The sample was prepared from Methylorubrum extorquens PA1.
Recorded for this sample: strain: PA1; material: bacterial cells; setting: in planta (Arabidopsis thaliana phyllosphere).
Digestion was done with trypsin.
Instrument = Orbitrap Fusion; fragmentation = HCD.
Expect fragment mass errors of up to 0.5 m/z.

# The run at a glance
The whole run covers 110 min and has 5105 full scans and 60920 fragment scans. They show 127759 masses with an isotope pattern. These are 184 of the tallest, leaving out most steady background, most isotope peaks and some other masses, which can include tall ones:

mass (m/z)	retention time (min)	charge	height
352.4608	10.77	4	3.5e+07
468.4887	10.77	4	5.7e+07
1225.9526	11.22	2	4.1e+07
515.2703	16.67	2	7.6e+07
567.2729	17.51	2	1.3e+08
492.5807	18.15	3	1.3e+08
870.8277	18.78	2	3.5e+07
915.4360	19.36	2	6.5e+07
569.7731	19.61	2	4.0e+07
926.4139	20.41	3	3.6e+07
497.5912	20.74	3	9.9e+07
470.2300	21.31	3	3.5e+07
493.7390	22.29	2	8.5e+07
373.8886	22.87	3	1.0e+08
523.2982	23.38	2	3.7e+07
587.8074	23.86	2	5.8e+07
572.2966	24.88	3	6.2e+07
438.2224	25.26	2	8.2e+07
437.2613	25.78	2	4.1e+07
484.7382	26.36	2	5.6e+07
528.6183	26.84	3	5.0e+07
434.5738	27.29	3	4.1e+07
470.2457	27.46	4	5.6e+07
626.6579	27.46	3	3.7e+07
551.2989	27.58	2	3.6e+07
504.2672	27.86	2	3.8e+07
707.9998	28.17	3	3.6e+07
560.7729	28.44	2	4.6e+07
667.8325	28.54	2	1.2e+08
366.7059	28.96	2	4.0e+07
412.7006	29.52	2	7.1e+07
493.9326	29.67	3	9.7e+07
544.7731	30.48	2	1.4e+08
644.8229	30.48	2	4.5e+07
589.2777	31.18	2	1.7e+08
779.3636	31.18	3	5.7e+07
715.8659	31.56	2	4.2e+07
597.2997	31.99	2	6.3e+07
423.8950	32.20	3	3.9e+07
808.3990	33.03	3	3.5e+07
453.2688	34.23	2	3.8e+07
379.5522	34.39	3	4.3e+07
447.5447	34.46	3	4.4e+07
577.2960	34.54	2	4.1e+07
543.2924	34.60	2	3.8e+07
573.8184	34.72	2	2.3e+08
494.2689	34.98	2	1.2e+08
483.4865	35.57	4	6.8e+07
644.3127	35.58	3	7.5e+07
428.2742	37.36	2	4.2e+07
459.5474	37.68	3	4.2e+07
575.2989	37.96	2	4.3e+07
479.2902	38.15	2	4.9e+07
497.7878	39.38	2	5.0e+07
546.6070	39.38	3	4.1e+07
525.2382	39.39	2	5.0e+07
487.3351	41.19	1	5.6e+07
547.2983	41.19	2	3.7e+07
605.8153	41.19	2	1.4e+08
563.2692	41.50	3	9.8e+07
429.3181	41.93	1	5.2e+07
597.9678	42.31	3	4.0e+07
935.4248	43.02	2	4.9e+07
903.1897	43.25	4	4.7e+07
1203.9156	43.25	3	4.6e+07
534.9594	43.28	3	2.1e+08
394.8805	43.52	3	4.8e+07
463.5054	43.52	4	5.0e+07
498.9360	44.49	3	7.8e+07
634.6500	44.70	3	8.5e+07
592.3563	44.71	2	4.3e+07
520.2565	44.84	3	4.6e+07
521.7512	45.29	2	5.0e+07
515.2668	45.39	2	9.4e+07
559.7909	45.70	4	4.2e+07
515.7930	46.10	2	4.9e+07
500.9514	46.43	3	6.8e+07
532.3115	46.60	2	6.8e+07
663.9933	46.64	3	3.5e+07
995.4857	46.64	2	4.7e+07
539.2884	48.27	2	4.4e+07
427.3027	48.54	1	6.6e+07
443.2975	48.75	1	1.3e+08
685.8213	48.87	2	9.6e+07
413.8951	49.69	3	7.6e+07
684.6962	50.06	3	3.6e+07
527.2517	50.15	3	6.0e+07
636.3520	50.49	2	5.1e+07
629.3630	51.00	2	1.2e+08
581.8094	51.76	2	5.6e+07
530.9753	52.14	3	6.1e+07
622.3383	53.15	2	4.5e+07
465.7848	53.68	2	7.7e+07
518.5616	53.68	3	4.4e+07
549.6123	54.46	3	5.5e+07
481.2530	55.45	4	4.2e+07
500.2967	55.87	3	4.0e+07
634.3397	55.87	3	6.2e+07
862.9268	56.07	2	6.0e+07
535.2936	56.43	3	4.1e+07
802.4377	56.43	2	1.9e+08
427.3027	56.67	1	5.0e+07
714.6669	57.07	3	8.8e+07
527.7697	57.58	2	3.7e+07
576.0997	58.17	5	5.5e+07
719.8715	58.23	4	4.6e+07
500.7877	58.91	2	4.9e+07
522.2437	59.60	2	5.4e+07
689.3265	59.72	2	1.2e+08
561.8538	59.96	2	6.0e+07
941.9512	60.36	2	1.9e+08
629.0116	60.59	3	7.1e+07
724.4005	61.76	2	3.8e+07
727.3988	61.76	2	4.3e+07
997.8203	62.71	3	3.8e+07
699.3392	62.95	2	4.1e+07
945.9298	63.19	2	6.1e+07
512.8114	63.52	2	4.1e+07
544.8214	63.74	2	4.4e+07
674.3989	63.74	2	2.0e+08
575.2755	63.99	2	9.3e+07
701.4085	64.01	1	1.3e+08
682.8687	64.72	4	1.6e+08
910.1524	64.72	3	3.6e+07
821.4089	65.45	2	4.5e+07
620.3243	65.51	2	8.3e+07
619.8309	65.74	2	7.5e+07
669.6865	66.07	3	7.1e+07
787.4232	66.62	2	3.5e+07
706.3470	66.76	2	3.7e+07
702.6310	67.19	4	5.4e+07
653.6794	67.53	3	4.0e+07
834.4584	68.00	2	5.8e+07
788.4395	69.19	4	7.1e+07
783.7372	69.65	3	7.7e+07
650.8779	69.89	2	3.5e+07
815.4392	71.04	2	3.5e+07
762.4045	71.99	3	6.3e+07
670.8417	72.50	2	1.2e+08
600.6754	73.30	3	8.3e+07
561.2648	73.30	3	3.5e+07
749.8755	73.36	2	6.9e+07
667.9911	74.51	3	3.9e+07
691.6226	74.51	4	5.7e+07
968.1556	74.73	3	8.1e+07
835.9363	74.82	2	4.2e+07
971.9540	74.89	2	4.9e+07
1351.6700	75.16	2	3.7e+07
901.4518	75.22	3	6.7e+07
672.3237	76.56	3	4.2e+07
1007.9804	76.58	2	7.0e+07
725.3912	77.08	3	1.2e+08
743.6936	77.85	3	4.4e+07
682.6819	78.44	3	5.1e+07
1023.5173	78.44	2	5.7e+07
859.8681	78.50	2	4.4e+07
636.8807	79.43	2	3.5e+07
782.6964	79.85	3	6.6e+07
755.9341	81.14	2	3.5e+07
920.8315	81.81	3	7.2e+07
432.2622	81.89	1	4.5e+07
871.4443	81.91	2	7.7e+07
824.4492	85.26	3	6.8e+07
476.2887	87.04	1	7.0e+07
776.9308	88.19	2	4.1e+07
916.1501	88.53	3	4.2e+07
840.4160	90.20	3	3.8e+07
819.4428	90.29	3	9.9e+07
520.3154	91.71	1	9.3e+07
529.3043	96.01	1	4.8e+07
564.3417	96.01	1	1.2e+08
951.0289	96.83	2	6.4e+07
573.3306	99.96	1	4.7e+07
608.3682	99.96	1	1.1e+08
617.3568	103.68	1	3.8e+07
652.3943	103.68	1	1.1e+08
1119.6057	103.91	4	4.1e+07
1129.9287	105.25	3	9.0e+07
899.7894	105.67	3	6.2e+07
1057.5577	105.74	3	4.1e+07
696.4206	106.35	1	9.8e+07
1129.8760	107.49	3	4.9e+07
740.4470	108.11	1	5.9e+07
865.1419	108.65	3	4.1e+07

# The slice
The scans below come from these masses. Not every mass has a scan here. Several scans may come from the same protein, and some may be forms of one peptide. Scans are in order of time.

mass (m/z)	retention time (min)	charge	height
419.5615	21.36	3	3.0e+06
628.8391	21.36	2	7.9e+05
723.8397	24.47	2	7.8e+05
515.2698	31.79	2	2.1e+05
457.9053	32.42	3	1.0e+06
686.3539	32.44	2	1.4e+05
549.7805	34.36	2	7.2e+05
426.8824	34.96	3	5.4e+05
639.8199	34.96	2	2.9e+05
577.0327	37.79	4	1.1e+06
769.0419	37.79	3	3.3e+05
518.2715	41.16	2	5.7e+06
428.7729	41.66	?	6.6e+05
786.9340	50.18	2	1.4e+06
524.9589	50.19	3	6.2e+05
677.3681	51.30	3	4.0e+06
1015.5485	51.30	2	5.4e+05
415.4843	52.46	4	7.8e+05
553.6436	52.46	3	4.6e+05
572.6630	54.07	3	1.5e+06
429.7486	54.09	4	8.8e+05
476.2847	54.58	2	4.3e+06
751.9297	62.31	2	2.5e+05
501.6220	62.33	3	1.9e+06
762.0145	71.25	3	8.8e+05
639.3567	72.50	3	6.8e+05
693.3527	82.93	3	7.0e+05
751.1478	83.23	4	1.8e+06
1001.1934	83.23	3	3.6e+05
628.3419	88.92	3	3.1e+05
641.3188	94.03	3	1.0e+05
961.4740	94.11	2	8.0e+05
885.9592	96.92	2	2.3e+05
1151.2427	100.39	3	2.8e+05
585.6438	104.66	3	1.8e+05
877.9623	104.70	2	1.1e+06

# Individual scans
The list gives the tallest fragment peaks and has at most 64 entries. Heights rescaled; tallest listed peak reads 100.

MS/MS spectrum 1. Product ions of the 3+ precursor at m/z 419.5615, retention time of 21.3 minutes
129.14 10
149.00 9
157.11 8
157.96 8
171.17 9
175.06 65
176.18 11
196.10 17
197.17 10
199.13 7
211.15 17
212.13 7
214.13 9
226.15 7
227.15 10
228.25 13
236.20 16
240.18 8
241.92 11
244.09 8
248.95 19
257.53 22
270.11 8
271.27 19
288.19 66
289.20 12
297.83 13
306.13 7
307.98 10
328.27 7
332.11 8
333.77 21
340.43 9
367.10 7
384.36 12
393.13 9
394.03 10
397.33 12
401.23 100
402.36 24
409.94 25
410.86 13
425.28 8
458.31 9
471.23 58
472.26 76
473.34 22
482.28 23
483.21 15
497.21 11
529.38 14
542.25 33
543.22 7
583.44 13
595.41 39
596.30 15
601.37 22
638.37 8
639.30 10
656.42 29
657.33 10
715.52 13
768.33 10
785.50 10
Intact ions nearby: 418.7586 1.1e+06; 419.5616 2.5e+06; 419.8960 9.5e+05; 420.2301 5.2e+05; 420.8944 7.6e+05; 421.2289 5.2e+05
Peptide call: ARQDANEALLR
Confidence: 0.99
From: 2-oxoglutarate dehydrogenase E1 component (BK022_07270, A0A1S1P2J4, Methylorubrum extorquens)
Interpreted peaks:
* 157.11 = y1-H2O
* 175.06 = y1
* 211.15 = b2-NH3
* 236.20 = b4²⁺
* 288.19 = y2
* 328.27 = a3
* 393.13 = b7²⁺
* 401.23 = y3
* 402.36 = y3+i
* 471.23 = b4
* 472.26 = y4
* 473.34 = y4+i
* 542.25 = b5
* 543.22 = b5+i
* 601.37 = y5
* 638.37 = b6-H2O

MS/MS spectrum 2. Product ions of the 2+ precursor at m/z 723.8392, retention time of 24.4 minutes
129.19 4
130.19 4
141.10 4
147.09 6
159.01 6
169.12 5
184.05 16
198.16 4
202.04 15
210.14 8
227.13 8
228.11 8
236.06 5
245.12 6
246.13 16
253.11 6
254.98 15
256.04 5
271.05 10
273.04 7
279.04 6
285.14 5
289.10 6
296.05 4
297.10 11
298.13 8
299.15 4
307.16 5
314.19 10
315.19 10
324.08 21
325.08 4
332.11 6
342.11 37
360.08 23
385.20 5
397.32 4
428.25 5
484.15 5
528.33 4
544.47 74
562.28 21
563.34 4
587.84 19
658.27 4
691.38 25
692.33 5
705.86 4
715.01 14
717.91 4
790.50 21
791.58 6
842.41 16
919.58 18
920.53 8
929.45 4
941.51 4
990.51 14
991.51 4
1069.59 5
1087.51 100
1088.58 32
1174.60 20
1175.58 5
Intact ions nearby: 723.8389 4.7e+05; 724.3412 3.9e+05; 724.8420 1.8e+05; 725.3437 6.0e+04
Peptide call: GGSASPAEVEGSGDVK
Confidence: 0.99
From: 2-oxoglutarate dehydrogenase E1 component (BK022_07270, A0A1S1P2J4, Methylorubrum extorquens)
Interpreted peaks:
* 129.19 = y1-H2O
* 147.09 = y1
* 184.05 = b3-H2O
* 202.04 = b3
* 245.12 = a4
* 246.13 = y2
* 254.98 = b4-H2O
* 273.04 = b4
* 332.11 = a5
* 342.11 = b5-H2O
* 360.08 = b5
* 528.33 = b7
* 544.47 = y11²⁺
* 562.28 = y6
* 563.34 = y6+i
* 587.84 = y12²⁺
* 691.38 = y7
* 692.33 = y7+i
* 715.01 = parent-H2O²⁺
* 790.50 = y8
* 791.58 = y8+i
* 919.58 = y9
* 920.53 = y9+i
* 990.51 = y10
* 991.51 = y10+i
* 1069.59 = y11-H2O
* 1087.51 = y11
* 1088.58 = y11+i
* 1174.60 = y12
* 1175.58 = y12+i

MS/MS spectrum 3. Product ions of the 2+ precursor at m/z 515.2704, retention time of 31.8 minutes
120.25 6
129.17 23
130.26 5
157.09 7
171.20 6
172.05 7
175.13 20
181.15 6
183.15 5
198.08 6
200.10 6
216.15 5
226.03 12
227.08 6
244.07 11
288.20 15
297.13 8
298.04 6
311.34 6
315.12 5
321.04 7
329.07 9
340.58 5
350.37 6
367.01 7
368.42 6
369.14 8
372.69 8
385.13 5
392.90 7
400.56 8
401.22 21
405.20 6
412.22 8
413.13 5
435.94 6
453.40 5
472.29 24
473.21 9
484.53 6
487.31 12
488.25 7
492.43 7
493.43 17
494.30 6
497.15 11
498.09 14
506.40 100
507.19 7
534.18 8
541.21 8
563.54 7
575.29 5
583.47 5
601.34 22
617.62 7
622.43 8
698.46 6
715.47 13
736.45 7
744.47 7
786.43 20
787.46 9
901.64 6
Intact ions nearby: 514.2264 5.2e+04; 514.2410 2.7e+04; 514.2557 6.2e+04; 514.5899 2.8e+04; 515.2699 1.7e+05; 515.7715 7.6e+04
Compared with scan 1, the neutral mass is about 227.14 Da lighter. Recurring here: that scan's y1, y2, y3, y4 and y5. Moved by the same mass: that scan's b4 to 244.07 (b2 here), b5 to 315.12 (b3 here).
Peptide call: QDANEALLR
Confidence: 0.99
From: 2-oxoglutarate dehydrogenase E1 component (BK022_07270, A0A1S1P2J4, Methylorubrum extorquens)
Interpreted peaks:
* 157.09 = y1-H2O
* 175.13 = y1
* 216.15 = a2
* 226.03 = b2-H2O
* 244.07 = b2
* 288.20 = y2
* 297.13 = b3-H2O
* 315.12 = b3
* 401.22 = y3
* 412.22 = b4-NH3
* 472.29 = y4
* 473.21 = y4+i
* 506.40 = parent-H2O²⁺
* 541.21 = b5-NH3
* 601.34 = y5
* 698.46 = y6-NH3
* 715.47 = y6
* 786.43 = y7
* 787.46 = y7+i

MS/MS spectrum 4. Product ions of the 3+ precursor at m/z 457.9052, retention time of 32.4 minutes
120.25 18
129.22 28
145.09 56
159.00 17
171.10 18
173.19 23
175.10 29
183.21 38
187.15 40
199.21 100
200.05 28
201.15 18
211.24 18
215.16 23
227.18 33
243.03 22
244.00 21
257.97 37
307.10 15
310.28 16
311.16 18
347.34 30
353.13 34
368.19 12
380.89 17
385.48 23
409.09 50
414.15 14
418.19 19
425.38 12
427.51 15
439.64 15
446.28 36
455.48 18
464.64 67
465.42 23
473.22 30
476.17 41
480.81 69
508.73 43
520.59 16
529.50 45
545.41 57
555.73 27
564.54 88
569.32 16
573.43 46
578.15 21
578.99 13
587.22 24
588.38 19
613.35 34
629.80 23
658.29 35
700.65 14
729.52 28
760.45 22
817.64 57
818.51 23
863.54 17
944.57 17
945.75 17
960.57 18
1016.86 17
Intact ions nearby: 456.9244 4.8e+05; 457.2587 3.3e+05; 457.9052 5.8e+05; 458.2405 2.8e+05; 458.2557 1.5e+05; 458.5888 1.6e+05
Peptide call: LLEAQGFHETAR
Confidence: 0.99
From: Type II toxin-antitoxin system HicA family toxin (KEC54_23105, A0AAX3WCR3, Methylorubrum extorquens)
Interpreted peaks:
* 120.25 = imm F
* 175.10 = y1
* 199.21 = a2
* 227.18 = b2
* 307.10 = b6²⁺ or y5²⁺
* 347.34 = y3
* 380.89 = y6²⁺
* 409.09 = y7²⁺
* 473.22 = y8²⁺
* 476.17 = y4
* 508.73 = y9²⁺
* 573.43 = y10²⁺
* 613.35 = y5
* 629.80 = y11²⁺
* 760.45 = y6
* 817.64 = y7
* 818.51 = y7+i

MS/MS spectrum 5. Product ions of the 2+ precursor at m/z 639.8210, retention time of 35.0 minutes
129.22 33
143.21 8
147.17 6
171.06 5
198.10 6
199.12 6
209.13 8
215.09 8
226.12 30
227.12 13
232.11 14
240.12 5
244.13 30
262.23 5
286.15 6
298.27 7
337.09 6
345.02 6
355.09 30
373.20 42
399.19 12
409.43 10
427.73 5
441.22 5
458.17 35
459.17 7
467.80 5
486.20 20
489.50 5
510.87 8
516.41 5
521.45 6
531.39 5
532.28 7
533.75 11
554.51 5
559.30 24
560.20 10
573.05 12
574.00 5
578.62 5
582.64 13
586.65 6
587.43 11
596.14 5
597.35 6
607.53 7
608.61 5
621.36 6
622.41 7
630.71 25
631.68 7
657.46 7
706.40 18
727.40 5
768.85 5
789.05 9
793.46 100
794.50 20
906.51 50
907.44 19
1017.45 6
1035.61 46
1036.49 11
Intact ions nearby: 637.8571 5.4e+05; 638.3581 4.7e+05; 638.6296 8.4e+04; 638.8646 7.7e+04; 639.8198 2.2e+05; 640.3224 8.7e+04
Peptide call: DKEISFTPEGR
Confidence: 0.99
From: 2-oxoglutarate dehydrogenase E1 component (BK022_07270, A0A1S1P2J4, Methylorubrum extorquens)
Interpreted peaks:
* 215.09 = y2-NH3
* 226.12 = b2-H2O
* 232.11 = y2
* 244.13 = b2
* 355.09 = b3-H2O
* 373.20 = b3
* 441.22 = y4-NH3
* 458.17 = y4
* 459.17 = y4+i
* 486.20 = b4
* 559.30 = y5
* 560.20 = y5+i
* 582.64 = y10²⁺
* 630.71 = parent-H2O²⁺
* 706.40 = y6
* 793.46 = y7
* 794.50 = y7+i
* 906.51 = y8
* 907.44 = y8+i
* 1017.45 = y9-H2O
* 1035.61 = y9
* 1036.49 = y9+i

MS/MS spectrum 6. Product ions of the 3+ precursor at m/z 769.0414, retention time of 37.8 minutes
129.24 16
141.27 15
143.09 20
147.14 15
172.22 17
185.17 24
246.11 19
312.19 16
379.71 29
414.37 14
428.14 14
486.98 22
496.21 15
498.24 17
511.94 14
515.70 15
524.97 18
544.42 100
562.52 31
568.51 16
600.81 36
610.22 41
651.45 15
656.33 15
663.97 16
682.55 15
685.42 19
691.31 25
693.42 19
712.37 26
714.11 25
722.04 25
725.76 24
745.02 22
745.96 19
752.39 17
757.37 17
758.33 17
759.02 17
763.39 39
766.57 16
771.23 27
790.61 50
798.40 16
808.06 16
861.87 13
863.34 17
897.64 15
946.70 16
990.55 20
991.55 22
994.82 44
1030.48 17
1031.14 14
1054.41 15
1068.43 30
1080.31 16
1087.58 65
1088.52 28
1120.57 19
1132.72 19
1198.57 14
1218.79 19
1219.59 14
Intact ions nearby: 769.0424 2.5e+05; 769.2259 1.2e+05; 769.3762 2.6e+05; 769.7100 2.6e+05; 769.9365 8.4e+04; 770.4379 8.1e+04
Against scan 2, this peptide measures about 858.44 Da heavier. Recurring here: scan 2's y1, y2, y6, y7, y8, y10, y11 and y11²⁺. Moved by the same mass: that scan's b5 to 1218.79 (b12 here).
Peptide call: AVFHEFKGGSASPAEVEGSGDVK
Confidence: 0.99
From: 2-oxoglutarate dehydrogenase E1 component (BK022_07270, A0A1S1P2J4, Methylorubrum extorquens)
Interpreted peaks:
* 129.24 = y1-H2O
* 147.14 = y1
* 246.11 = y2
* 544.42 = y11²⁺
* 562.52 = y6
* 600.81 = b12-H2O²⁺
* 610.22 = b12²⁺
* 691.31 = y7
* 763.39 = parent-H2O³⁺
* 790.61 = y8
* 808.06 = b16²⁺
* 861.87 = y18²⁺
* 990.55 = y10
* 994.82 = y20²⁺
* 1030.48 = b21²⁺
* 1068.43 = y21²⁺
* 1080.31 = b22²⁺
* 1087.58 = y11
* 1088.52 = y11+i
* 1218.79 = b12
* 1219.59 = b12+i

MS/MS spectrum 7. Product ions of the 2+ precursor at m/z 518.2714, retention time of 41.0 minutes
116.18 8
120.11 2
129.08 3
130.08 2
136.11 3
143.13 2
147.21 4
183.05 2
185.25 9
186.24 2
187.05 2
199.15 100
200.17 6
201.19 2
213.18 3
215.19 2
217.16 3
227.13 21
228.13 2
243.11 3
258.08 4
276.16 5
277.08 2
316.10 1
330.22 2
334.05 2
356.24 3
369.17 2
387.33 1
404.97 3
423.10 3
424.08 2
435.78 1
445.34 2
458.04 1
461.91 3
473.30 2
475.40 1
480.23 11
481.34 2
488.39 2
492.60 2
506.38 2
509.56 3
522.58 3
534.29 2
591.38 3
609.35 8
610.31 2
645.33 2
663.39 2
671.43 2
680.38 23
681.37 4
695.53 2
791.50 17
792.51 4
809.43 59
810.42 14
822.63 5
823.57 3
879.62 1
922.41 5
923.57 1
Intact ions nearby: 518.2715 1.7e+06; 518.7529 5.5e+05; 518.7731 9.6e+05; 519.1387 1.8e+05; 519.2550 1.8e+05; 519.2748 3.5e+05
Peptide call: LIEAEGFEK
Confidence: 0.99
From: 2-oxoglutarate dehydrogenase E1 component (BK022_07270, A0A1S1P2J4, Methylorubrum extorquens)
Interpreted peaks:
* 120.11 = imm F
* 129.08 = y1-H2O
* 147.21 = y1
* 199.15 = a2
* 227.13 = b2
* 258.08 = y2-H2O
* 276.16 = y2
* 356.24 = b3
* 423.10 = y3
* 461.91 = y8²⁺
* 480.23 = y4
* 481.34 = y4+i
* 591.38 = y5-H2O
* 609.35 = y5
* 610.31 = y5+i
* 663.39 = y6-NH3
* 680.38 = y6
* 681.37 = y6+i
* 791.50 = y7-H2O
* 792.51 = y7-H2O+i
* 809.43 = y7
* 810.42 = y7+i
* 922.41 = y8
* 923.57 = y8+i

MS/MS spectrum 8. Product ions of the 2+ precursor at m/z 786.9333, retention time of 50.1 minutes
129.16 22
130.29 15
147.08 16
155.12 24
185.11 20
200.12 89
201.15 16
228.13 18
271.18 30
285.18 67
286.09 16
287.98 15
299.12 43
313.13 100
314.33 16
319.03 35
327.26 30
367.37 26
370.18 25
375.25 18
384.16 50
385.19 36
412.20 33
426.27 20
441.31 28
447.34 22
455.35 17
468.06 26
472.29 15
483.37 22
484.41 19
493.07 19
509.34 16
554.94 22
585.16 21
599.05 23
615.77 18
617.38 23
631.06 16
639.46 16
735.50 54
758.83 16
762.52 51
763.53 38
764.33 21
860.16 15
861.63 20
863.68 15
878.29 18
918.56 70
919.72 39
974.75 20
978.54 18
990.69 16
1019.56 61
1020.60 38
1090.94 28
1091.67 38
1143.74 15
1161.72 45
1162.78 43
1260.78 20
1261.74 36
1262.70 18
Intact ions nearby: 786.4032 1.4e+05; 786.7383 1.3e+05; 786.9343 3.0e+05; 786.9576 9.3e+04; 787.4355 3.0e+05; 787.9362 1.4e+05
Peptide call: GAAIVAATGVSVEQATK
Confidence: 0.99
From: 2-oxoglutarate dehydrogenase E1 component (BK022_07270, A0A1S1P2J4, Methylorubrum extorquens)
Interpreted peaks:
* 129.16 = b2 or y1-H2O
* 147.08 = y1
* 200.12 = b3
* 285.18 = a4
* 313.13 = b4
* 319.03 = y3
* 412.20 = b5
* 447.34 = y4
* 455.35 = a6
* 483.37 = b6
* 631.06 = y13²⁺
* 762.52 = y7
* 861.63 = y8
* 918.56 = y9
* 919.72 = y9+i
* 1019.56 = y10
* 1020.60 = y10+i
* 1161.72 = y12
* 1260.78 = y13

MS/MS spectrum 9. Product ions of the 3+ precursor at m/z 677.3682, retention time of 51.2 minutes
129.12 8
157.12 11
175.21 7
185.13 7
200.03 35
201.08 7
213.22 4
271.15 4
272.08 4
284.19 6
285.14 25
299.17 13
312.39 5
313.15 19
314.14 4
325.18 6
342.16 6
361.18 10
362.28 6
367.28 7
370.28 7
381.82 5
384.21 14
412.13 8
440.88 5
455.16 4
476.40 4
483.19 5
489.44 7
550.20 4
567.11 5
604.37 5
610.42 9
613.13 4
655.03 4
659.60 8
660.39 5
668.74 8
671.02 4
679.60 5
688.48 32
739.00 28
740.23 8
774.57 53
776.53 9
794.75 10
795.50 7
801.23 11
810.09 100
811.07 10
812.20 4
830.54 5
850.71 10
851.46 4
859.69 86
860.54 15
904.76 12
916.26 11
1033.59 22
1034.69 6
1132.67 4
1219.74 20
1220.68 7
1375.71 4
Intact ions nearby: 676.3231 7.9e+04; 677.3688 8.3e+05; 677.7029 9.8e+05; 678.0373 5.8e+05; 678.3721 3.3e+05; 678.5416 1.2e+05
Relative to scan 8, the neutral mass is about 457.23 Da heavier. Shared peaks include that scan's b3, b4, b5 and b6. Moved by the same mass: that scan's y1 to 604.37 (y5 here), y3 to 776.53 (y7 here), y4 to 904.76 (y8 here), y7 to 1219.74 (y11 here), y9 to 1375.71 (y13 here).
Peptide call: GAAIVAATGVSVEQATKDSVR
Confidence: 0.99
From: 2-oxoglutarate dehydrogenase E1 component (BK022_07270, A0A1S1P2J4, Methylorubrum extorquens)
Interpreted peaks:
* 129.12 = b2
* 157.12 = y1-H2O or b4²⁺
* 175.21 = y1
* 200.03 = b3
* 285.14 = a4
* 313.15 = b4
* 361.18 = y3
* 384.21 = a5
* 412.13 = b5
* 476.40 = y4
* 483.19 = b6
* 567.11 = y10²⁺
* 604.37 = y5
* 610.42 = y11²⁺
* 688.48 = y13²⁺
* 739.00 = y14²⁺
* 774.57 = y15²⁺
* 776.53 = y7
* 801.23 = y16-H2O²⁺
* 810.09 = y16²⁺
* 850.71 = y17-H2O²⁺
* 859.69 = y17²⁺
* 904.76 = y8
* 916.26 = y18²⁺
* 1033.59 = y9
* 1034.69 = y9+i
* 1132.67 = y10
* 1219.74 = y11
* 1220.68 = y11+i
* 1375.71 = y13

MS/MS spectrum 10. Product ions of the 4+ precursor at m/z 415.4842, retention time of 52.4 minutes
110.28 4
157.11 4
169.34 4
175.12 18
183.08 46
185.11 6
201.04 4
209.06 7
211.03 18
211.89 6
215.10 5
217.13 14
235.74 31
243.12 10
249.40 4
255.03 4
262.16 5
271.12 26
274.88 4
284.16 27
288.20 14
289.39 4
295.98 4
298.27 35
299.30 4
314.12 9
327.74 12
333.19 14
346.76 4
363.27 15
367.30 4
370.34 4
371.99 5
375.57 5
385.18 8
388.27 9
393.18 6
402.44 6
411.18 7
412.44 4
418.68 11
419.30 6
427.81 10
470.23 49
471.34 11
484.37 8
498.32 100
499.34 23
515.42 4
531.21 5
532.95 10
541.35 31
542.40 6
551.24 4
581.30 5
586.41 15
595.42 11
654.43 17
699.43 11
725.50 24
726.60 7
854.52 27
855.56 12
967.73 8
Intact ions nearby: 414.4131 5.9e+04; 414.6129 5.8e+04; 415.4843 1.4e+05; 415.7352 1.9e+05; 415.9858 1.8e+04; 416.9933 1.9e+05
Peptide call: MRPLPPLEALAHASR
Confidence: 0.99
From: Type II toxin-antitoxin system HicA family toxin (KEC54_23105, A0AAX3WCR3, Methylorubrum extorquens)
Interpreted peaks:
* 175.12 = y1
* 235.74 = y4²⁺
* 262.16 = y2
* 271.12 = b2-NH3 or y5²⁺
* 288.20 = b2
* 298.27 = b5²⁺
* 327.74 = y6²⁺
* 333.19 = y3
* 346.76 = b6²⁺
* 363.27 = y7²⁺
* 367.30 = b3-H2O
* 385.18 = b3
* 388.27 = y11³⁺
* 427.81 = y8²⁺
* 470.23 = y4
* 471.34 = y4+i
* 484.37 = y9²⁺
* 498.32 = b4
* 499.34 = b4+i
* 532.95 = y10²⁺
* 541.35 = y5
* 542.40 = y5+i
* 581.30 = y11²⁺
* 586.41 = b11-H2O²⁺
* 595.42 = b5 or b11²⁺
* 654.43 = y6
* 699.43 = b13²⁺
* 725.50 = y7
* 726.60 = y7+i
* 854.52 = y8
* 855.56 = y8+i
* 967.73 = y9

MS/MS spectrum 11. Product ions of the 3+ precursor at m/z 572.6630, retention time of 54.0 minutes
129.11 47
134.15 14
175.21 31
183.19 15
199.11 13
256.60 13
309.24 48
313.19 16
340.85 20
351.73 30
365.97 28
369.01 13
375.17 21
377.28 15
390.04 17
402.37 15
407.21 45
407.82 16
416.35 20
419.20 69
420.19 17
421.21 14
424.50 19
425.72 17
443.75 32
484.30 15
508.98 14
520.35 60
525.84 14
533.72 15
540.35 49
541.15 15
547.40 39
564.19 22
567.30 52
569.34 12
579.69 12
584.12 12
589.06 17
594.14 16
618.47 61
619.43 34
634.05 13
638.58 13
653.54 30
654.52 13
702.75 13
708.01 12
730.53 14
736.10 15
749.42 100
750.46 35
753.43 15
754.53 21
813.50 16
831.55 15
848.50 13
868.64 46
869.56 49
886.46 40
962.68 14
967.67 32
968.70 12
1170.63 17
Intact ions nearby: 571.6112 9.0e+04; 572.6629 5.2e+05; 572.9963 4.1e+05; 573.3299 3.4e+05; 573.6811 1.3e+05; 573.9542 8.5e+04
Peptide call: GRLNVLTNVMAKPFR
Confidence: 0.99
From: 2-oxoglutarate dehydrogenase E1 component (BK022_07270, A0A1S1P2J4, Methylorubrum extorquens)
Interpreted peaks:
* 175.21 = y1
* 309.24 = b3-H2O
* 369.01 = b7-H2O²⁺
* 419.20 = y3
* 420.19 = y3+i
* 484.30 = b9²⁺
* 540.35 = b5
* 547.40 = y4
* 589.06 = y10²⁺
* 618.47 = y5
* 638.58 = y11²⁺
* 653.54 = b6
* 654.52 = b6+i
* 749.42 = y6
* 750.46 = y6+i
* 754.53 = b7
* 831.55 = y7-NH3
* 848.50 = y7
* 868.64 = b8
* 962.68 = y8
* 967.67 = b9
* 968.70 = b9+i

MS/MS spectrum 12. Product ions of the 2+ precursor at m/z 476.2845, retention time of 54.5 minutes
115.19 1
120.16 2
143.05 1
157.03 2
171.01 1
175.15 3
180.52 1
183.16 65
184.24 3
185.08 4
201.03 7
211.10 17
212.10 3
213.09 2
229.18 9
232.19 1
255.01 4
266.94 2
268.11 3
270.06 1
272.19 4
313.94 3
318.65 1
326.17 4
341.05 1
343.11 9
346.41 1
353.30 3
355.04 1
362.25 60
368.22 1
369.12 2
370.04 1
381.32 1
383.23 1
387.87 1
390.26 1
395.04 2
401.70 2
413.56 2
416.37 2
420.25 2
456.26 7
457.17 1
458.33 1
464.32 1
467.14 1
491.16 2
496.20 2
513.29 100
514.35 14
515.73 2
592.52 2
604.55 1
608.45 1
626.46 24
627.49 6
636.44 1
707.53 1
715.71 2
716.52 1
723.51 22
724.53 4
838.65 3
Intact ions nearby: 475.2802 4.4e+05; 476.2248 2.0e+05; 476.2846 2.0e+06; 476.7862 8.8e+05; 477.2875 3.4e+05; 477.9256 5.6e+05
Peptide call: LDPIGLAPR
Confidence: 0.99
From: 2-oxoglutarate dehydrogenase E1 component (BK022_07270, A0A1S1P2J4, Methylorubrum extorquens)
Interpreted peaks:
* 175.15 = y1
* 201.03 = a2
* 211.10 = b2-H2O
* 229.18 = b2
* 272.19 = y2
* 313.94 = y6²⁺
* 343.11 = y3
* 362.25 = y7²⁺
* 456.26 = y4
* 457.17 = y4+i
* 513.29 = y5
* 514.35 = y5+i
* 626.46 = y6
* 627.49 = y6+i
* 723.51 = y7
* 724.53 = y7+i
* 838.65 = y8

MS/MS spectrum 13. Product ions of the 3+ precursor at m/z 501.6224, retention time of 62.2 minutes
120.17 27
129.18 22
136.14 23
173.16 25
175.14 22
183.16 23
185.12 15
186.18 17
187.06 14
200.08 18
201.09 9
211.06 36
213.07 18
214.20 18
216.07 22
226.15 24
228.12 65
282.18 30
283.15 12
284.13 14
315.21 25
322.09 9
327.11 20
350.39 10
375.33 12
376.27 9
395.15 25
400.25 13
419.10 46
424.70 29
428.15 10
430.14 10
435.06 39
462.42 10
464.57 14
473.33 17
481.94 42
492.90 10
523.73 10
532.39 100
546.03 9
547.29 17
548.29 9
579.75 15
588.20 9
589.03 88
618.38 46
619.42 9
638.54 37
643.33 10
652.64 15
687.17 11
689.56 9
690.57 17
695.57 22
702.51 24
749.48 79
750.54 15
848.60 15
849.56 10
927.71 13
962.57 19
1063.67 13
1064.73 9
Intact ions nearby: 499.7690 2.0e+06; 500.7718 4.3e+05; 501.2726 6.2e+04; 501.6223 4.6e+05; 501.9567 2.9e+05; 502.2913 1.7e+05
Compared with scan 11, the neutral mass is about 213.12 Da lighter. Recurring here: scan 11's y3, y4, y5, y6, y7, y8, y10²⁺ and y11²⁺. Shifted by that mass: scan 11's b5 to 327.11 (b3 here).
Peptide call: LNVLTNVMAKPFR
Confidence: 0.99
From: 2-oxoglutarate dehydrogenase E1 component (BK022_07270, A0A1S1P2J4, Methylorubrum extorquens)
Interpreted peaks:
* 120.17 = imm F
* 175.14 = y1
* 200.08 = a2
* 211.06 = b2-NH3
* 228.12 = b2
* 322.09 = y2
* 327.11 = b3
* 375.33 = y6²⁺
* 419.10 = y3
* 424.70 = y7²⁺
* 481.94 = y8²⁺
* 532.39 = y9²⁺
* 547.29 = y4
* 589.03 = y10²⁺
* 618.38 = y5
* 619.42 = y5+i
* 638.54 = y11²⁺
* 695.57 = y12²⁺
* 749.48 = y6
* 750.54 = y6+i
* 848.60 = y7
* 849.56 = y7+i
* 962.57 = y8
* 1063.67 = y9
* 1064.73 = y9+i

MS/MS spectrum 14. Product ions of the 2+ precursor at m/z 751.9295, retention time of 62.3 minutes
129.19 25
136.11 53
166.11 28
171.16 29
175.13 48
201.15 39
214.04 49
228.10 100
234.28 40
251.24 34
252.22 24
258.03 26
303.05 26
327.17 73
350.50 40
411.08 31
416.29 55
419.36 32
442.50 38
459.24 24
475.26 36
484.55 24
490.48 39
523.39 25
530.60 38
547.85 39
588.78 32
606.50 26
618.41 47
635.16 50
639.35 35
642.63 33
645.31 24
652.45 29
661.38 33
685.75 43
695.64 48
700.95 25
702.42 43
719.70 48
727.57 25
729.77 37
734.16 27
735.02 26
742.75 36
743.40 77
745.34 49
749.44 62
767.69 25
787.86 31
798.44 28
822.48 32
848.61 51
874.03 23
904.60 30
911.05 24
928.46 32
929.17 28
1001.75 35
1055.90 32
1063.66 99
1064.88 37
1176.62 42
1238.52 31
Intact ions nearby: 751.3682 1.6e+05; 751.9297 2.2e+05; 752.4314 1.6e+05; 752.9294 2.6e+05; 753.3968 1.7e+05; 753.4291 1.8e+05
The same neutral mass as scan 13, in a different charge state and at about the same time. The peaks in common include that scan's y1, y3, y5, y6, y7, y9, y10²⁺ and y12²⁺.
Peptide call: LNVLTNVMAKPFR
Confidence: 0.99
From: 2-oxoglutarate dehydrogenase E1 component (BK022_07270, A0A1S1P2J4, Methylorubrum extorquens)
Interpreted peaks:
* 175.13 = y1
* 228.10 = b2
* 327.17 = b3
* 419.36 = y3
* 523.39 = b5-H2O
* 588.78 = y10²⁺
* 618.41 = y5
* 695.64 = y12²⁺
* 742.75 = parent-H2O²⁺
* 749.44 = y6
* 848.61 = y7
* 1063.66 = y9
* 1176.62 = y10

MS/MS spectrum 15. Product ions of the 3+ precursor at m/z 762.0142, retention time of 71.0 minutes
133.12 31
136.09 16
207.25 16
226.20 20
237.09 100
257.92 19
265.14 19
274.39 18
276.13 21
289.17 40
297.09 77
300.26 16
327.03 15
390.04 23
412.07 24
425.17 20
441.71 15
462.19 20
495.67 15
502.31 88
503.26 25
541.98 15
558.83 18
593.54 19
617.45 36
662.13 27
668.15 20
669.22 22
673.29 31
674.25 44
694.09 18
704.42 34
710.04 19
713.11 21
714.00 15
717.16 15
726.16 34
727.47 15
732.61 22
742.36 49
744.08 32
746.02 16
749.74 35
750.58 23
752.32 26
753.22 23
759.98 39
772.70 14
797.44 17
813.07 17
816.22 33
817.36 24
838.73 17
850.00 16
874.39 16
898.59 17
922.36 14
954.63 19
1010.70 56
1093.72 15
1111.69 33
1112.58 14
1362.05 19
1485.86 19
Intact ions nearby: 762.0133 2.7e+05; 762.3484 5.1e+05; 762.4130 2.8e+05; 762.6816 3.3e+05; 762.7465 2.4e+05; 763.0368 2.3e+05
Peptide call: TYC(cam)QTLGVEFMHISDPEEK
Confidence: 0.99
From: 2-oxoglutarate dehydrogenase E1 component (BK022_07270, A0A1S1P2J4, Methylorubrum extorquens)
Interpreted peaks:
* 133.12 = b2²⁺
* 136.09 = imm Y
* 237.09 = a2
* 265.14 = b2
* 276.13 = y2
* 425.17 = b3
* 502.31 = y4
* 503.26 = y4+i
* 617.45 = y5
* 674.25 = y17³⁺
* 704.42 = y6
* 816.22 = y14²⁺
* 954.63 = y8
* 1010.70 = y17²⁺

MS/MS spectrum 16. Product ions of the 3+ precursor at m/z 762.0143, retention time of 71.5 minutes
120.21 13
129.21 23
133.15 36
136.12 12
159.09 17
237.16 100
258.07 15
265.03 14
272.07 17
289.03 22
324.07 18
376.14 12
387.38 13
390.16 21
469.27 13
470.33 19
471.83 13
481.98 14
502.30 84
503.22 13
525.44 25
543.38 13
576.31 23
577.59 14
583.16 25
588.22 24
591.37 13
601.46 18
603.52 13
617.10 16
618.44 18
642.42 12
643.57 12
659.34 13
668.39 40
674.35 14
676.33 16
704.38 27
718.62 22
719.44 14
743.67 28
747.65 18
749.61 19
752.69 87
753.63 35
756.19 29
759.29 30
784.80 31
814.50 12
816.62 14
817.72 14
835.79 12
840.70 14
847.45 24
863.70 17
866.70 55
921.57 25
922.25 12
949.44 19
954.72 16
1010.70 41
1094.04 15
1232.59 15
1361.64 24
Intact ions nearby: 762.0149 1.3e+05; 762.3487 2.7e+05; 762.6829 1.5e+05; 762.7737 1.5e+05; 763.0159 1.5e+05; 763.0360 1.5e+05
The same precursor as scan 15 and at about the same time. Shared peaks include scan 15's b2, b2²⁺, y4, y6, y8, y17²⁺ and y17³⁺.
Peptide call: TYC(cam)QTLGVEFMHISDPEEK
Confidence: 0.99
From: 2-oxoglutarate dehydrogenase E1 component (BK022_07270, A0A1S1P2J4, Methylorubrum extorquens)
Interpreted peaks:
* 120.21 = imm F
* 129.21 = y1-H2O
* 133.15 = b2²⁺
* 136.12 = imm Y
* 237.16 = a2
* 265.03 = b2
* 502.30 = y4
* 503.22 = y4+i
* 543.38 = y9²⁺
* 591.37 = b10-H2O²⁺
* 617.10 = y10²⁺ or y5
* 674.35 = y17³⁺
* 704.38 = y6
* 756.19 = parent-H2O³⁺
* 759.29 = y13²⁺
* 866.70 = y15²⁺
* 954.72 = y8
* 1010.70 = y17²⁺
* 1232.59 = y10
* 1361.64 = y11

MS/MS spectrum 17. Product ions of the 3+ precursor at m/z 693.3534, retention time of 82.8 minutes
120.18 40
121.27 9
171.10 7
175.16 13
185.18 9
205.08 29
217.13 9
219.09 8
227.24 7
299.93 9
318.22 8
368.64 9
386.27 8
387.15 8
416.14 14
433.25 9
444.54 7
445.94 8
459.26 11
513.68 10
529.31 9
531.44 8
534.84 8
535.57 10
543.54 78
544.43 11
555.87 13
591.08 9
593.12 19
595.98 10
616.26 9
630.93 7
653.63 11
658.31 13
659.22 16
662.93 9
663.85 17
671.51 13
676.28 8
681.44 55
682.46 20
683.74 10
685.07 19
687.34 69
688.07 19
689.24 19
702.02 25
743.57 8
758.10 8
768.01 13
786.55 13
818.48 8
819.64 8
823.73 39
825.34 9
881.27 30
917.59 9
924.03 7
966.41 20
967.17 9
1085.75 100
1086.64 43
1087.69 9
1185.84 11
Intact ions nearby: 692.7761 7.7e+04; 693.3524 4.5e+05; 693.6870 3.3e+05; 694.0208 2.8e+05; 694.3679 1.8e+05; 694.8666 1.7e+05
Peptide call: FGLDGGESMVPAMEQIIKR
Confidence: 0.99
From: 2-oxoglutarate dehydrogenase E1 component (BK022_07270, A0A1S1P2J4, Methylorubrum extorquens)
Interpreted peaks:
* 120.18 = imm F
* 175.16 = y1
* 205.08 = b2
* 318.22 = b3
* 416.14 = y3
* 433.25 = b4
* 459.26 = y7²⁺
* 529.31 = y4 or b6-H2O
* 543.54 = y9²⁺
* 593.12 = y10²⁺
* 658.31 = b7-H2O or y11²⁺
* 676.28 = b7
* 687.34 = parent-H2O³⁺
* 702.02 = y12²⁺
* 786.55 = y6
* 823.73 = y15²⁺
* 881.27 = y16²⁺
* 917.59 = y7
* 966.41 = y18²⁺
* 1085.75 = y9
* 1086.64 = y9+i

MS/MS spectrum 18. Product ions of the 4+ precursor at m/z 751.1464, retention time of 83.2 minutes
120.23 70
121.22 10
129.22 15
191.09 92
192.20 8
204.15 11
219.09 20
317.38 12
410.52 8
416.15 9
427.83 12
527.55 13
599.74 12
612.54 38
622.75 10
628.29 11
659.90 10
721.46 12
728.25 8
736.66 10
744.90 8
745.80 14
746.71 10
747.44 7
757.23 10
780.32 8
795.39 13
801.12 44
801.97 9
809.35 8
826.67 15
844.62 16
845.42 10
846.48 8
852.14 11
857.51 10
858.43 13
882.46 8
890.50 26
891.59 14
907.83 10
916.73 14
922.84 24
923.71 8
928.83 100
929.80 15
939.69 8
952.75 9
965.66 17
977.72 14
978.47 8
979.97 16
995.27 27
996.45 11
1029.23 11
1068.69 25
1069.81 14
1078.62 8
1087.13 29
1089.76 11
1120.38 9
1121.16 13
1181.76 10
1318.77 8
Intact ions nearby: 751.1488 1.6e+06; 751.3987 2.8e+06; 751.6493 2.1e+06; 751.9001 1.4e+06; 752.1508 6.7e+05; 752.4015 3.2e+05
Peptide call: AFDDNTVHLSLTANPSHLEIVDPVVLGK
Confidence: 0.99
From: 2-oxoglutarate dehydrogenase E1 component (BK022_07270, A0A1S1P2J4, Methylorubrum extorquens)
Interpreted peaks:
* 120.23 = imm F
* 129.22 = y1-H2O
* 191.09 = a2
* 204.15 = y2
* 219.09 = b2
* 317.38 = y3
* 416.15 = y4
* 612.54 = y6
* 747.44 = y21³⁺
* 780.32 = y22³⁺
* 809.35 = y15²⁺
* 826.67 = y8
* 844.62 = y16²⁺
* 852.14 = y24³⁺
* 882.46 = b8-H2O
* 928.83 = y26³⁺
* 939.69 = y9
* 952.75 = b27³⁺
* 977.72 = y27³⁺
* 995.27 = y19²⁺
* 1068.69 = y10
* 1069.81 = y10+i
* 1120.38 = y21²⁺
* 1181.76 = y11
* 1318.77 = y12

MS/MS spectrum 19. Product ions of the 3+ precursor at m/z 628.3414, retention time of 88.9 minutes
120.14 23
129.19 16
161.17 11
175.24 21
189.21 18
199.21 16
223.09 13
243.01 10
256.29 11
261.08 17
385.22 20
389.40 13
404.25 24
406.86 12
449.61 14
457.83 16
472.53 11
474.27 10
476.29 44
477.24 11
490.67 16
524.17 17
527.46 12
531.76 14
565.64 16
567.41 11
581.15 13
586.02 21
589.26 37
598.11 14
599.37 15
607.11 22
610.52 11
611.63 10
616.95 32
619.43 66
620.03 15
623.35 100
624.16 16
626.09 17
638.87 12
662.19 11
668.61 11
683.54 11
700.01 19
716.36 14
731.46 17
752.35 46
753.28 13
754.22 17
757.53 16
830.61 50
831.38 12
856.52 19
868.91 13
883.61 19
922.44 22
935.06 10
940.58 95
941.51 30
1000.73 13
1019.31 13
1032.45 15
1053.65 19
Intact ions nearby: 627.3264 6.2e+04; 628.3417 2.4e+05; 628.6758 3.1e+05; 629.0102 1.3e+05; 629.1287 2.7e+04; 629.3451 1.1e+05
Peptide call: KIFLDNVLGMEFSTIR
Confidence: 0.99
From: 2-oxoglutarate dehydrogenase E1 component (BK022_07270, A0A1S1P2J4, Methylorubrum extorquens)
Interpreted peaks:
* 120.14 = imm F
* 175.24 = y1
* 389.40 = y3 or b3
* 472.53 = b8²⁺
* 476.29 = y4
* 477.24 = y4+i
* 527.46 = y9²⁺
* 599.37 = b5-H2O
* 623.35 = y5
* 624.16 = y5+i
* 731.46 = b6
* 752.35 = y6
* 753.28 = y6+i
* 830.61 = b7
* 883.61 = y7
* 940.58 = y8
* 941.51 = y8+i
* 1000.73 = b9
* 1053.65 = y9

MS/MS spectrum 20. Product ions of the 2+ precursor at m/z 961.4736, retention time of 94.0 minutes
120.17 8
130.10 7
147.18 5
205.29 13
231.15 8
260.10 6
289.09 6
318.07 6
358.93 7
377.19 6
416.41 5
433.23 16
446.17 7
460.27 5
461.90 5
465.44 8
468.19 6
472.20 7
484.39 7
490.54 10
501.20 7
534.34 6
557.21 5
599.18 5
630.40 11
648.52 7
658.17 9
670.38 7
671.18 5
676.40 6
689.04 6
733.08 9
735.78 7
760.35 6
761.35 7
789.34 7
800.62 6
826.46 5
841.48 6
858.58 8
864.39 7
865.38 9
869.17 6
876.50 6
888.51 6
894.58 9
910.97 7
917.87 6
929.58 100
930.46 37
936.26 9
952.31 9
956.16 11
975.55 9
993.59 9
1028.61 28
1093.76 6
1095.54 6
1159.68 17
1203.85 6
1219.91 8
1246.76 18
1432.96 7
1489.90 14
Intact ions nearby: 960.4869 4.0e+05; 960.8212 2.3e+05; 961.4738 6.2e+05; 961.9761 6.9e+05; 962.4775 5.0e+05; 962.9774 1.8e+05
Against scan 17, the neutral mass is about 156.11 Da lighter. Shared peaks include that scan's b2, b4 and b7. Shifted by that mass: scan 17's y3 to 260.10 (y2 here), y6 to 630.40 (y5 here), y7 to 761.35 (y6 here), y9 to 929.58 (y8 here).
Peptide call: FGLDGGESMVPAMEQIIK
Confidence: 0.99
From: 2-oxoglutarate dehydrogenase E1 component (BK022_07270, A0A1S1P2J4, Methylorubrum extorquens)
Interpreted peaks:
* 130.10 = y1-NH3
* 147.18 = y1
* 205.29 = b2
* 260.10 = y2
* 433.23 = b4
* 472.20 = b5-H2O
* 484.39 = y4-NH3
* 490.54 = b5
* 630.40 = y5
* 648.52 = a7
* 658.17 = b7-H2O
* 676.40 = b7
* 761.35 = y6
* 876.50 = b9-H2O
* 894.58 = b9
* 929.58 = y8
* 930.46 = y8+i
* 952.31 = parent-H2O²⁺
* 975.55 = b10-H2O
* 993.59 = b10
* 1028.61 = y9
* 1159.68 = y10
* 1246.76 = y11
* 1432.96 = y13
* 1489.90 = y14

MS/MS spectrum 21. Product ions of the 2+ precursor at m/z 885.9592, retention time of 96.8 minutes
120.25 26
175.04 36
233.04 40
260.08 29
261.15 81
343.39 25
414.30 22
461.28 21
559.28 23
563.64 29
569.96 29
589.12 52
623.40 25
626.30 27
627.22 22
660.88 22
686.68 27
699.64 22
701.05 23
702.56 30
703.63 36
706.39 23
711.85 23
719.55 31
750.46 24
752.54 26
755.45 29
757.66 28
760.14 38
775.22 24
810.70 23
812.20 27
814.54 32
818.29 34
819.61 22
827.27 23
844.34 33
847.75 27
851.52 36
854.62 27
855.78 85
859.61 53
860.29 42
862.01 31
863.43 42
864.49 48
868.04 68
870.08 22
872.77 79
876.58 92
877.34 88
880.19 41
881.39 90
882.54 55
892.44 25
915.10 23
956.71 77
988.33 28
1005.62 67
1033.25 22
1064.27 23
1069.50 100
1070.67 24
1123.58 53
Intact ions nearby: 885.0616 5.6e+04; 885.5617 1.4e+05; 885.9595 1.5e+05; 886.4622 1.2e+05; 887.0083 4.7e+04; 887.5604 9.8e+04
Compared with scan 19, the neutral mass is about 112.10 Da lighter. Shared peaks include scan 19's y1, y5 and y6.
Peptide call: IFLDNVLGM(ox)EFSTIR
Confidence: 0.99
From: 2-oxoglutarate dehydrogenase E1 component (BK022_07270, A0A1S1P2J4, Methylorubrum extorquens)
Interpreted peaks:
* 120.25 = imm F
* 175.04 = y1
* 233.04 = a2
* 261.15 = b2
* 461.28 = a4
* 623.40 = y5
* 699.64 = y12²⁺
* 702.56 = b6
* 752.54 = y6
* 956.71 = y8
* 1069.50 = y9
* 1070.67 = y9+i

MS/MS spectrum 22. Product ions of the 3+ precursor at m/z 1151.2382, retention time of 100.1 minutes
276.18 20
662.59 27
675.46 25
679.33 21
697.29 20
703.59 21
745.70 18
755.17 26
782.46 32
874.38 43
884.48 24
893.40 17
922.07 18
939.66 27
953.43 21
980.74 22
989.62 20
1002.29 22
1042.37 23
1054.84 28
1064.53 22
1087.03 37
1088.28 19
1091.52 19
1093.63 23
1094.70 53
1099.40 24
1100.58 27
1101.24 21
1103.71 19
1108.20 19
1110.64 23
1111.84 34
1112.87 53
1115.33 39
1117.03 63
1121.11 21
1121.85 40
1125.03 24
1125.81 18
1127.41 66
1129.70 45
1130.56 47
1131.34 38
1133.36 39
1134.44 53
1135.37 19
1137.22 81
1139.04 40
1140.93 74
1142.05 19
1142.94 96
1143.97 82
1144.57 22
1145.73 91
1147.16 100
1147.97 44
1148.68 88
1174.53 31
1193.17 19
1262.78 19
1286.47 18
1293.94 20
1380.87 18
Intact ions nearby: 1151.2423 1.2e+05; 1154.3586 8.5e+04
Peptide call: N(deam)AEGASWAKPNWPVVANGEIVSALDGNWGALEK
Confidence: 0.25
Other candidates: NAEGASWAKPN(deam)WPVVANGEIVSALDGNWGALEK - 0.15; NAEGASWAKPNWPVVAN(deam)GEIVSALDGNWGALEK - 0.05
From: 2-oxoglutarate dehydrogenase E1 component (BK022_07270, A0A1S1P2J4, Methylorubrum extorquens), if the peptide is right
Interpreted peaks for the first candidate:
* 276.18 = y2
* 703.59 = y6
* 874.38 = y8
* 989.62 = y9
* 1127.41 = b11

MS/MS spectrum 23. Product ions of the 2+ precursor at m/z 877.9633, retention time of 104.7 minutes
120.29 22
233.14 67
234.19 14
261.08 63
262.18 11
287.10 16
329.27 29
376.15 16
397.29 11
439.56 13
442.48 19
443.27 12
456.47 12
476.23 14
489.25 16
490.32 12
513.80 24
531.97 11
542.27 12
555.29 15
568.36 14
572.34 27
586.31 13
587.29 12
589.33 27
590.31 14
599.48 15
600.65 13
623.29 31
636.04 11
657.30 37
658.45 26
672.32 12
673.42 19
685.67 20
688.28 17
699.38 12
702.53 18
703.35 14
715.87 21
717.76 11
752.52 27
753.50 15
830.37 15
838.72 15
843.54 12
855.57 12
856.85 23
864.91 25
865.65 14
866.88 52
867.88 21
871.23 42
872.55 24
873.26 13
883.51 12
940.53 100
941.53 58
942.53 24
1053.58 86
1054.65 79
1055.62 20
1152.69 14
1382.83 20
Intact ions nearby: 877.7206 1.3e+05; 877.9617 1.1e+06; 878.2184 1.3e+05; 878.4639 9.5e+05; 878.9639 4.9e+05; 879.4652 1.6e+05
Against scan 21, this peptide measures about 15.99 Da lighter. Recurring here: scan 21's b2, b6, y5 and y6. Moved by the same mass: that scan's y8 to 940.53, y9 to 1053.58.
Peptide call: IFLDNVLGMEFSTIR
Confidence: 0.99
From: 2-oxoglutarate dehydrogenase E1 component (BK022_07270, A0A1S1P2J4, Methylorubrum extorquens)
Interpreted peaks:
* 120.29 = imm F
* 233.14 = a2
* 261.08 = b2
* 442.48 = y7²⁺
* 476.23 = y4
* 489.25 = b4
* 586.31 = b5-NH3
* 623.29 = y5
* 702.53 = b6
* 752.52 = y6
* 753.50 = y6+i
* 855.57 = b8-NH3
* 872.55 = b8
* 883.51 = y7
* 940.53 = y8
* 941.53 = y8+i
* 1053.58 = y9
* 1152.69 = y10

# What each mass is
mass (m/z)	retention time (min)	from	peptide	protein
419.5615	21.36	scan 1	ARQDANEALLR	2-oxoglutarate dehydrogenase E1 component (A0A1S1P2J4)
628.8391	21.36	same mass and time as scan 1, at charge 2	ARQDANEALLR	2-oxoglutarate dehydrogenase E1 component (A0A1S1P2J4)
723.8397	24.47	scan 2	GGSASPAEVEGSGDVK	2-oxoglutarate dehydrogenase E1 component (A0A1S1P2J4)
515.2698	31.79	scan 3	QDANEALLR	2-oxoglutarate dehydrogenase E1 component (A0A1S1P2J4)
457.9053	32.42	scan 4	LLEAQGFHETAR	Type II toxin-antitoxin system HicA family toxin (A0AAX3WCR3)
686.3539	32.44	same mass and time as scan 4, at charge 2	LLEAQGFHETAR	Type II toxin-antitoxin system HicA family toxin (A0AAX3WCR3)
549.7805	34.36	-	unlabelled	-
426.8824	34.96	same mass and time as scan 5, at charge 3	DKEISFTPEGR	2-oxoglutarate dehydrogenase E1 component (A0A1S1P2J4)
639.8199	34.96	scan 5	DKEISFTPEGR	2-oxoglutarate dehydrogenase E1 component (A0A1S1P2J4)
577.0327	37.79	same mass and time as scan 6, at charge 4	AVFHEFKGGSASPAEVEGSGDVK	2-oxoglutarate dehydrogenase E1 component (A0A1S1P2J4)
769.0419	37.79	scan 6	AVFHEFKGGSASPAEVEGSGDVK	2-oxoglutarate dehydrogenase E1 component (A0A1S1P2J4)
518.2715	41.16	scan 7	LIEAEGFEK	2-oxoglutarate dehydrogenase E1 component (A0A1S1P2J4)
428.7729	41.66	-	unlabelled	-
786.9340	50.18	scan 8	GAAIVAATGVSVEQATK	2-oxoglutarate dehydrogenase E1 component (A0A1S1P2J4)
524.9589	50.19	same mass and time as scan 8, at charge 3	GAAIVAATGVSVEQATK	2-oxoglutarate dehydrogenase E1 component (A0A1S1P2J4)
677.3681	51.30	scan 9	GAAIVAATGVSVEQATKDSVR	2-oxoglutarate dehydrogenase E1 component (A0A1S1P2J4)
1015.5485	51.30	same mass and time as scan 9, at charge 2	GAAIVAATGVSVEQATKDSVR	2-oxoglutarate dehydrogenase E1 component (A0A1S1P2J4)
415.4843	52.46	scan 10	MRPLPPLEALAHASR	Type II toxin-antitoxin system HicA family toxin (A0AAX3WCR3)
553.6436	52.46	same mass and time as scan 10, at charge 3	MRPLPPLEALAHASR	Type II toxin-antitoxin system HicA family toxin (A0AAX3WCR3)
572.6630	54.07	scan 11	GRLNVLTNVMAKPFR	2-oxoglutarate dehydrogenase E1 component (A0A1S1P2J4)
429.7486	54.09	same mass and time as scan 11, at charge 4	GRLNVLTNVMAKPFR	2-oxoglutarate dehydrogenase E1 component (A0A1S1P2J4)
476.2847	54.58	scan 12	LDPIGLAPR	2-oxoglutarate dehydrogenase E1 component (A0A1S1P2J4)
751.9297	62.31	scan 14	LNVLTNVMAKPFR	2-oxoglutarate dehydrogenase E1 component (A0A1S1P2J4)
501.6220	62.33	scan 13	LNVLTNVMAKPFR	2-oxoglutarate dehydrogenase E1 component (A0A1S1P2J4)
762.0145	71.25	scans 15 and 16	TYC(cam)QTLGVEFMHISDPEEK	2-oxoglutarate dehydrogenase E1 component (A0A1S1P2J4)
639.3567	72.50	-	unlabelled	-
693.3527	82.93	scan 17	FGLDGGESMVPAMEQIIKR	2-oxoglutarate dehydrogenase E1 component (A0A1S1P2J4)
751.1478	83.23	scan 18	AFDDNTVHLSLTANPSHLEIVDPVVLGK	2-oxoglutarate dehydrogenase E1 component (A0A1S1P2J4)
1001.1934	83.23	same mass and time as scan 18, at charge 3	AFDDNTVHLSLTANPSHLEIVDPVVLGK	2-oxoglutarate dehydrogenase E1 component (A0A1S1P2J4)
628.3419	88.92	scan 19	KIFLDNVLGMEFSTIR	2-oxoglutarate dehydrogenase E1 component (A0A1S1P2J4)
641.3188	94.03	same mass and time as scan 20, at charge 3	FGLDGGESMVPAMEQIIK	2-oxoglutarate dehydrogenase E1 component (A0A1S1P2J4)
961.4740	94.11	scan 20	FGLDGGESMVPAMEQIIK	2-oxoglutarate dehydrogenase E1 component (A0A1S1P2J4)
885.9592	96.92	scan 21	IFLDNVLGM(ox)EFSTIR	2-oxoglutarate dehydrogenase E1 component (A0A1S1P2J4)
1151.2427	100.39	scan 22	N(deam)AEGASWAKPNWPVVANGEIVSALDGNWGALEK (only a guess)	2-oxoglutarate dehydrogenase E1 component (A0A1S1P2J4), if the peptide is right
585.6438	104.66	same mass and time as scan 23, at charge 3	IFLDNVLGMEFSTIR	2-oxoglutarate dehydrogenase E1 component (A0A1S1P2J4)
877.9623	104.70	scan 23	IFLDNVLGMEFSTIR	2-oxoglutarate dehydrogenase E1 component (A0A1S1P2J4)

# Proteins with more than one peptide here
- Scans 1, 2, 3, 5, 6, 7, 8, 9, 11, 12, 13, 14, 15, 16, 17, 18, 19, 20, 21 and 23: 17 peptides of 2-oxoglutarate dehydrogenase E1 component (BK022_07270, A0A1S1P2J4, Methylorubrum extorquens). These scans cover residues 2-12, 112-132, 150-158, 179-194, 203-221, 232-242, 249-257, 269-287, 304-341 and 351-378 of its 996 residues. Scan 22 may belong here too.
- Scans 4 and 10: 2 peptides of Type II toxin-antitoxin system HicA family toxin (KEC54_23105, A0AAX3WCR3, Methylorubrum extorquens). These scans cover residues 1-27 of its 97 residues.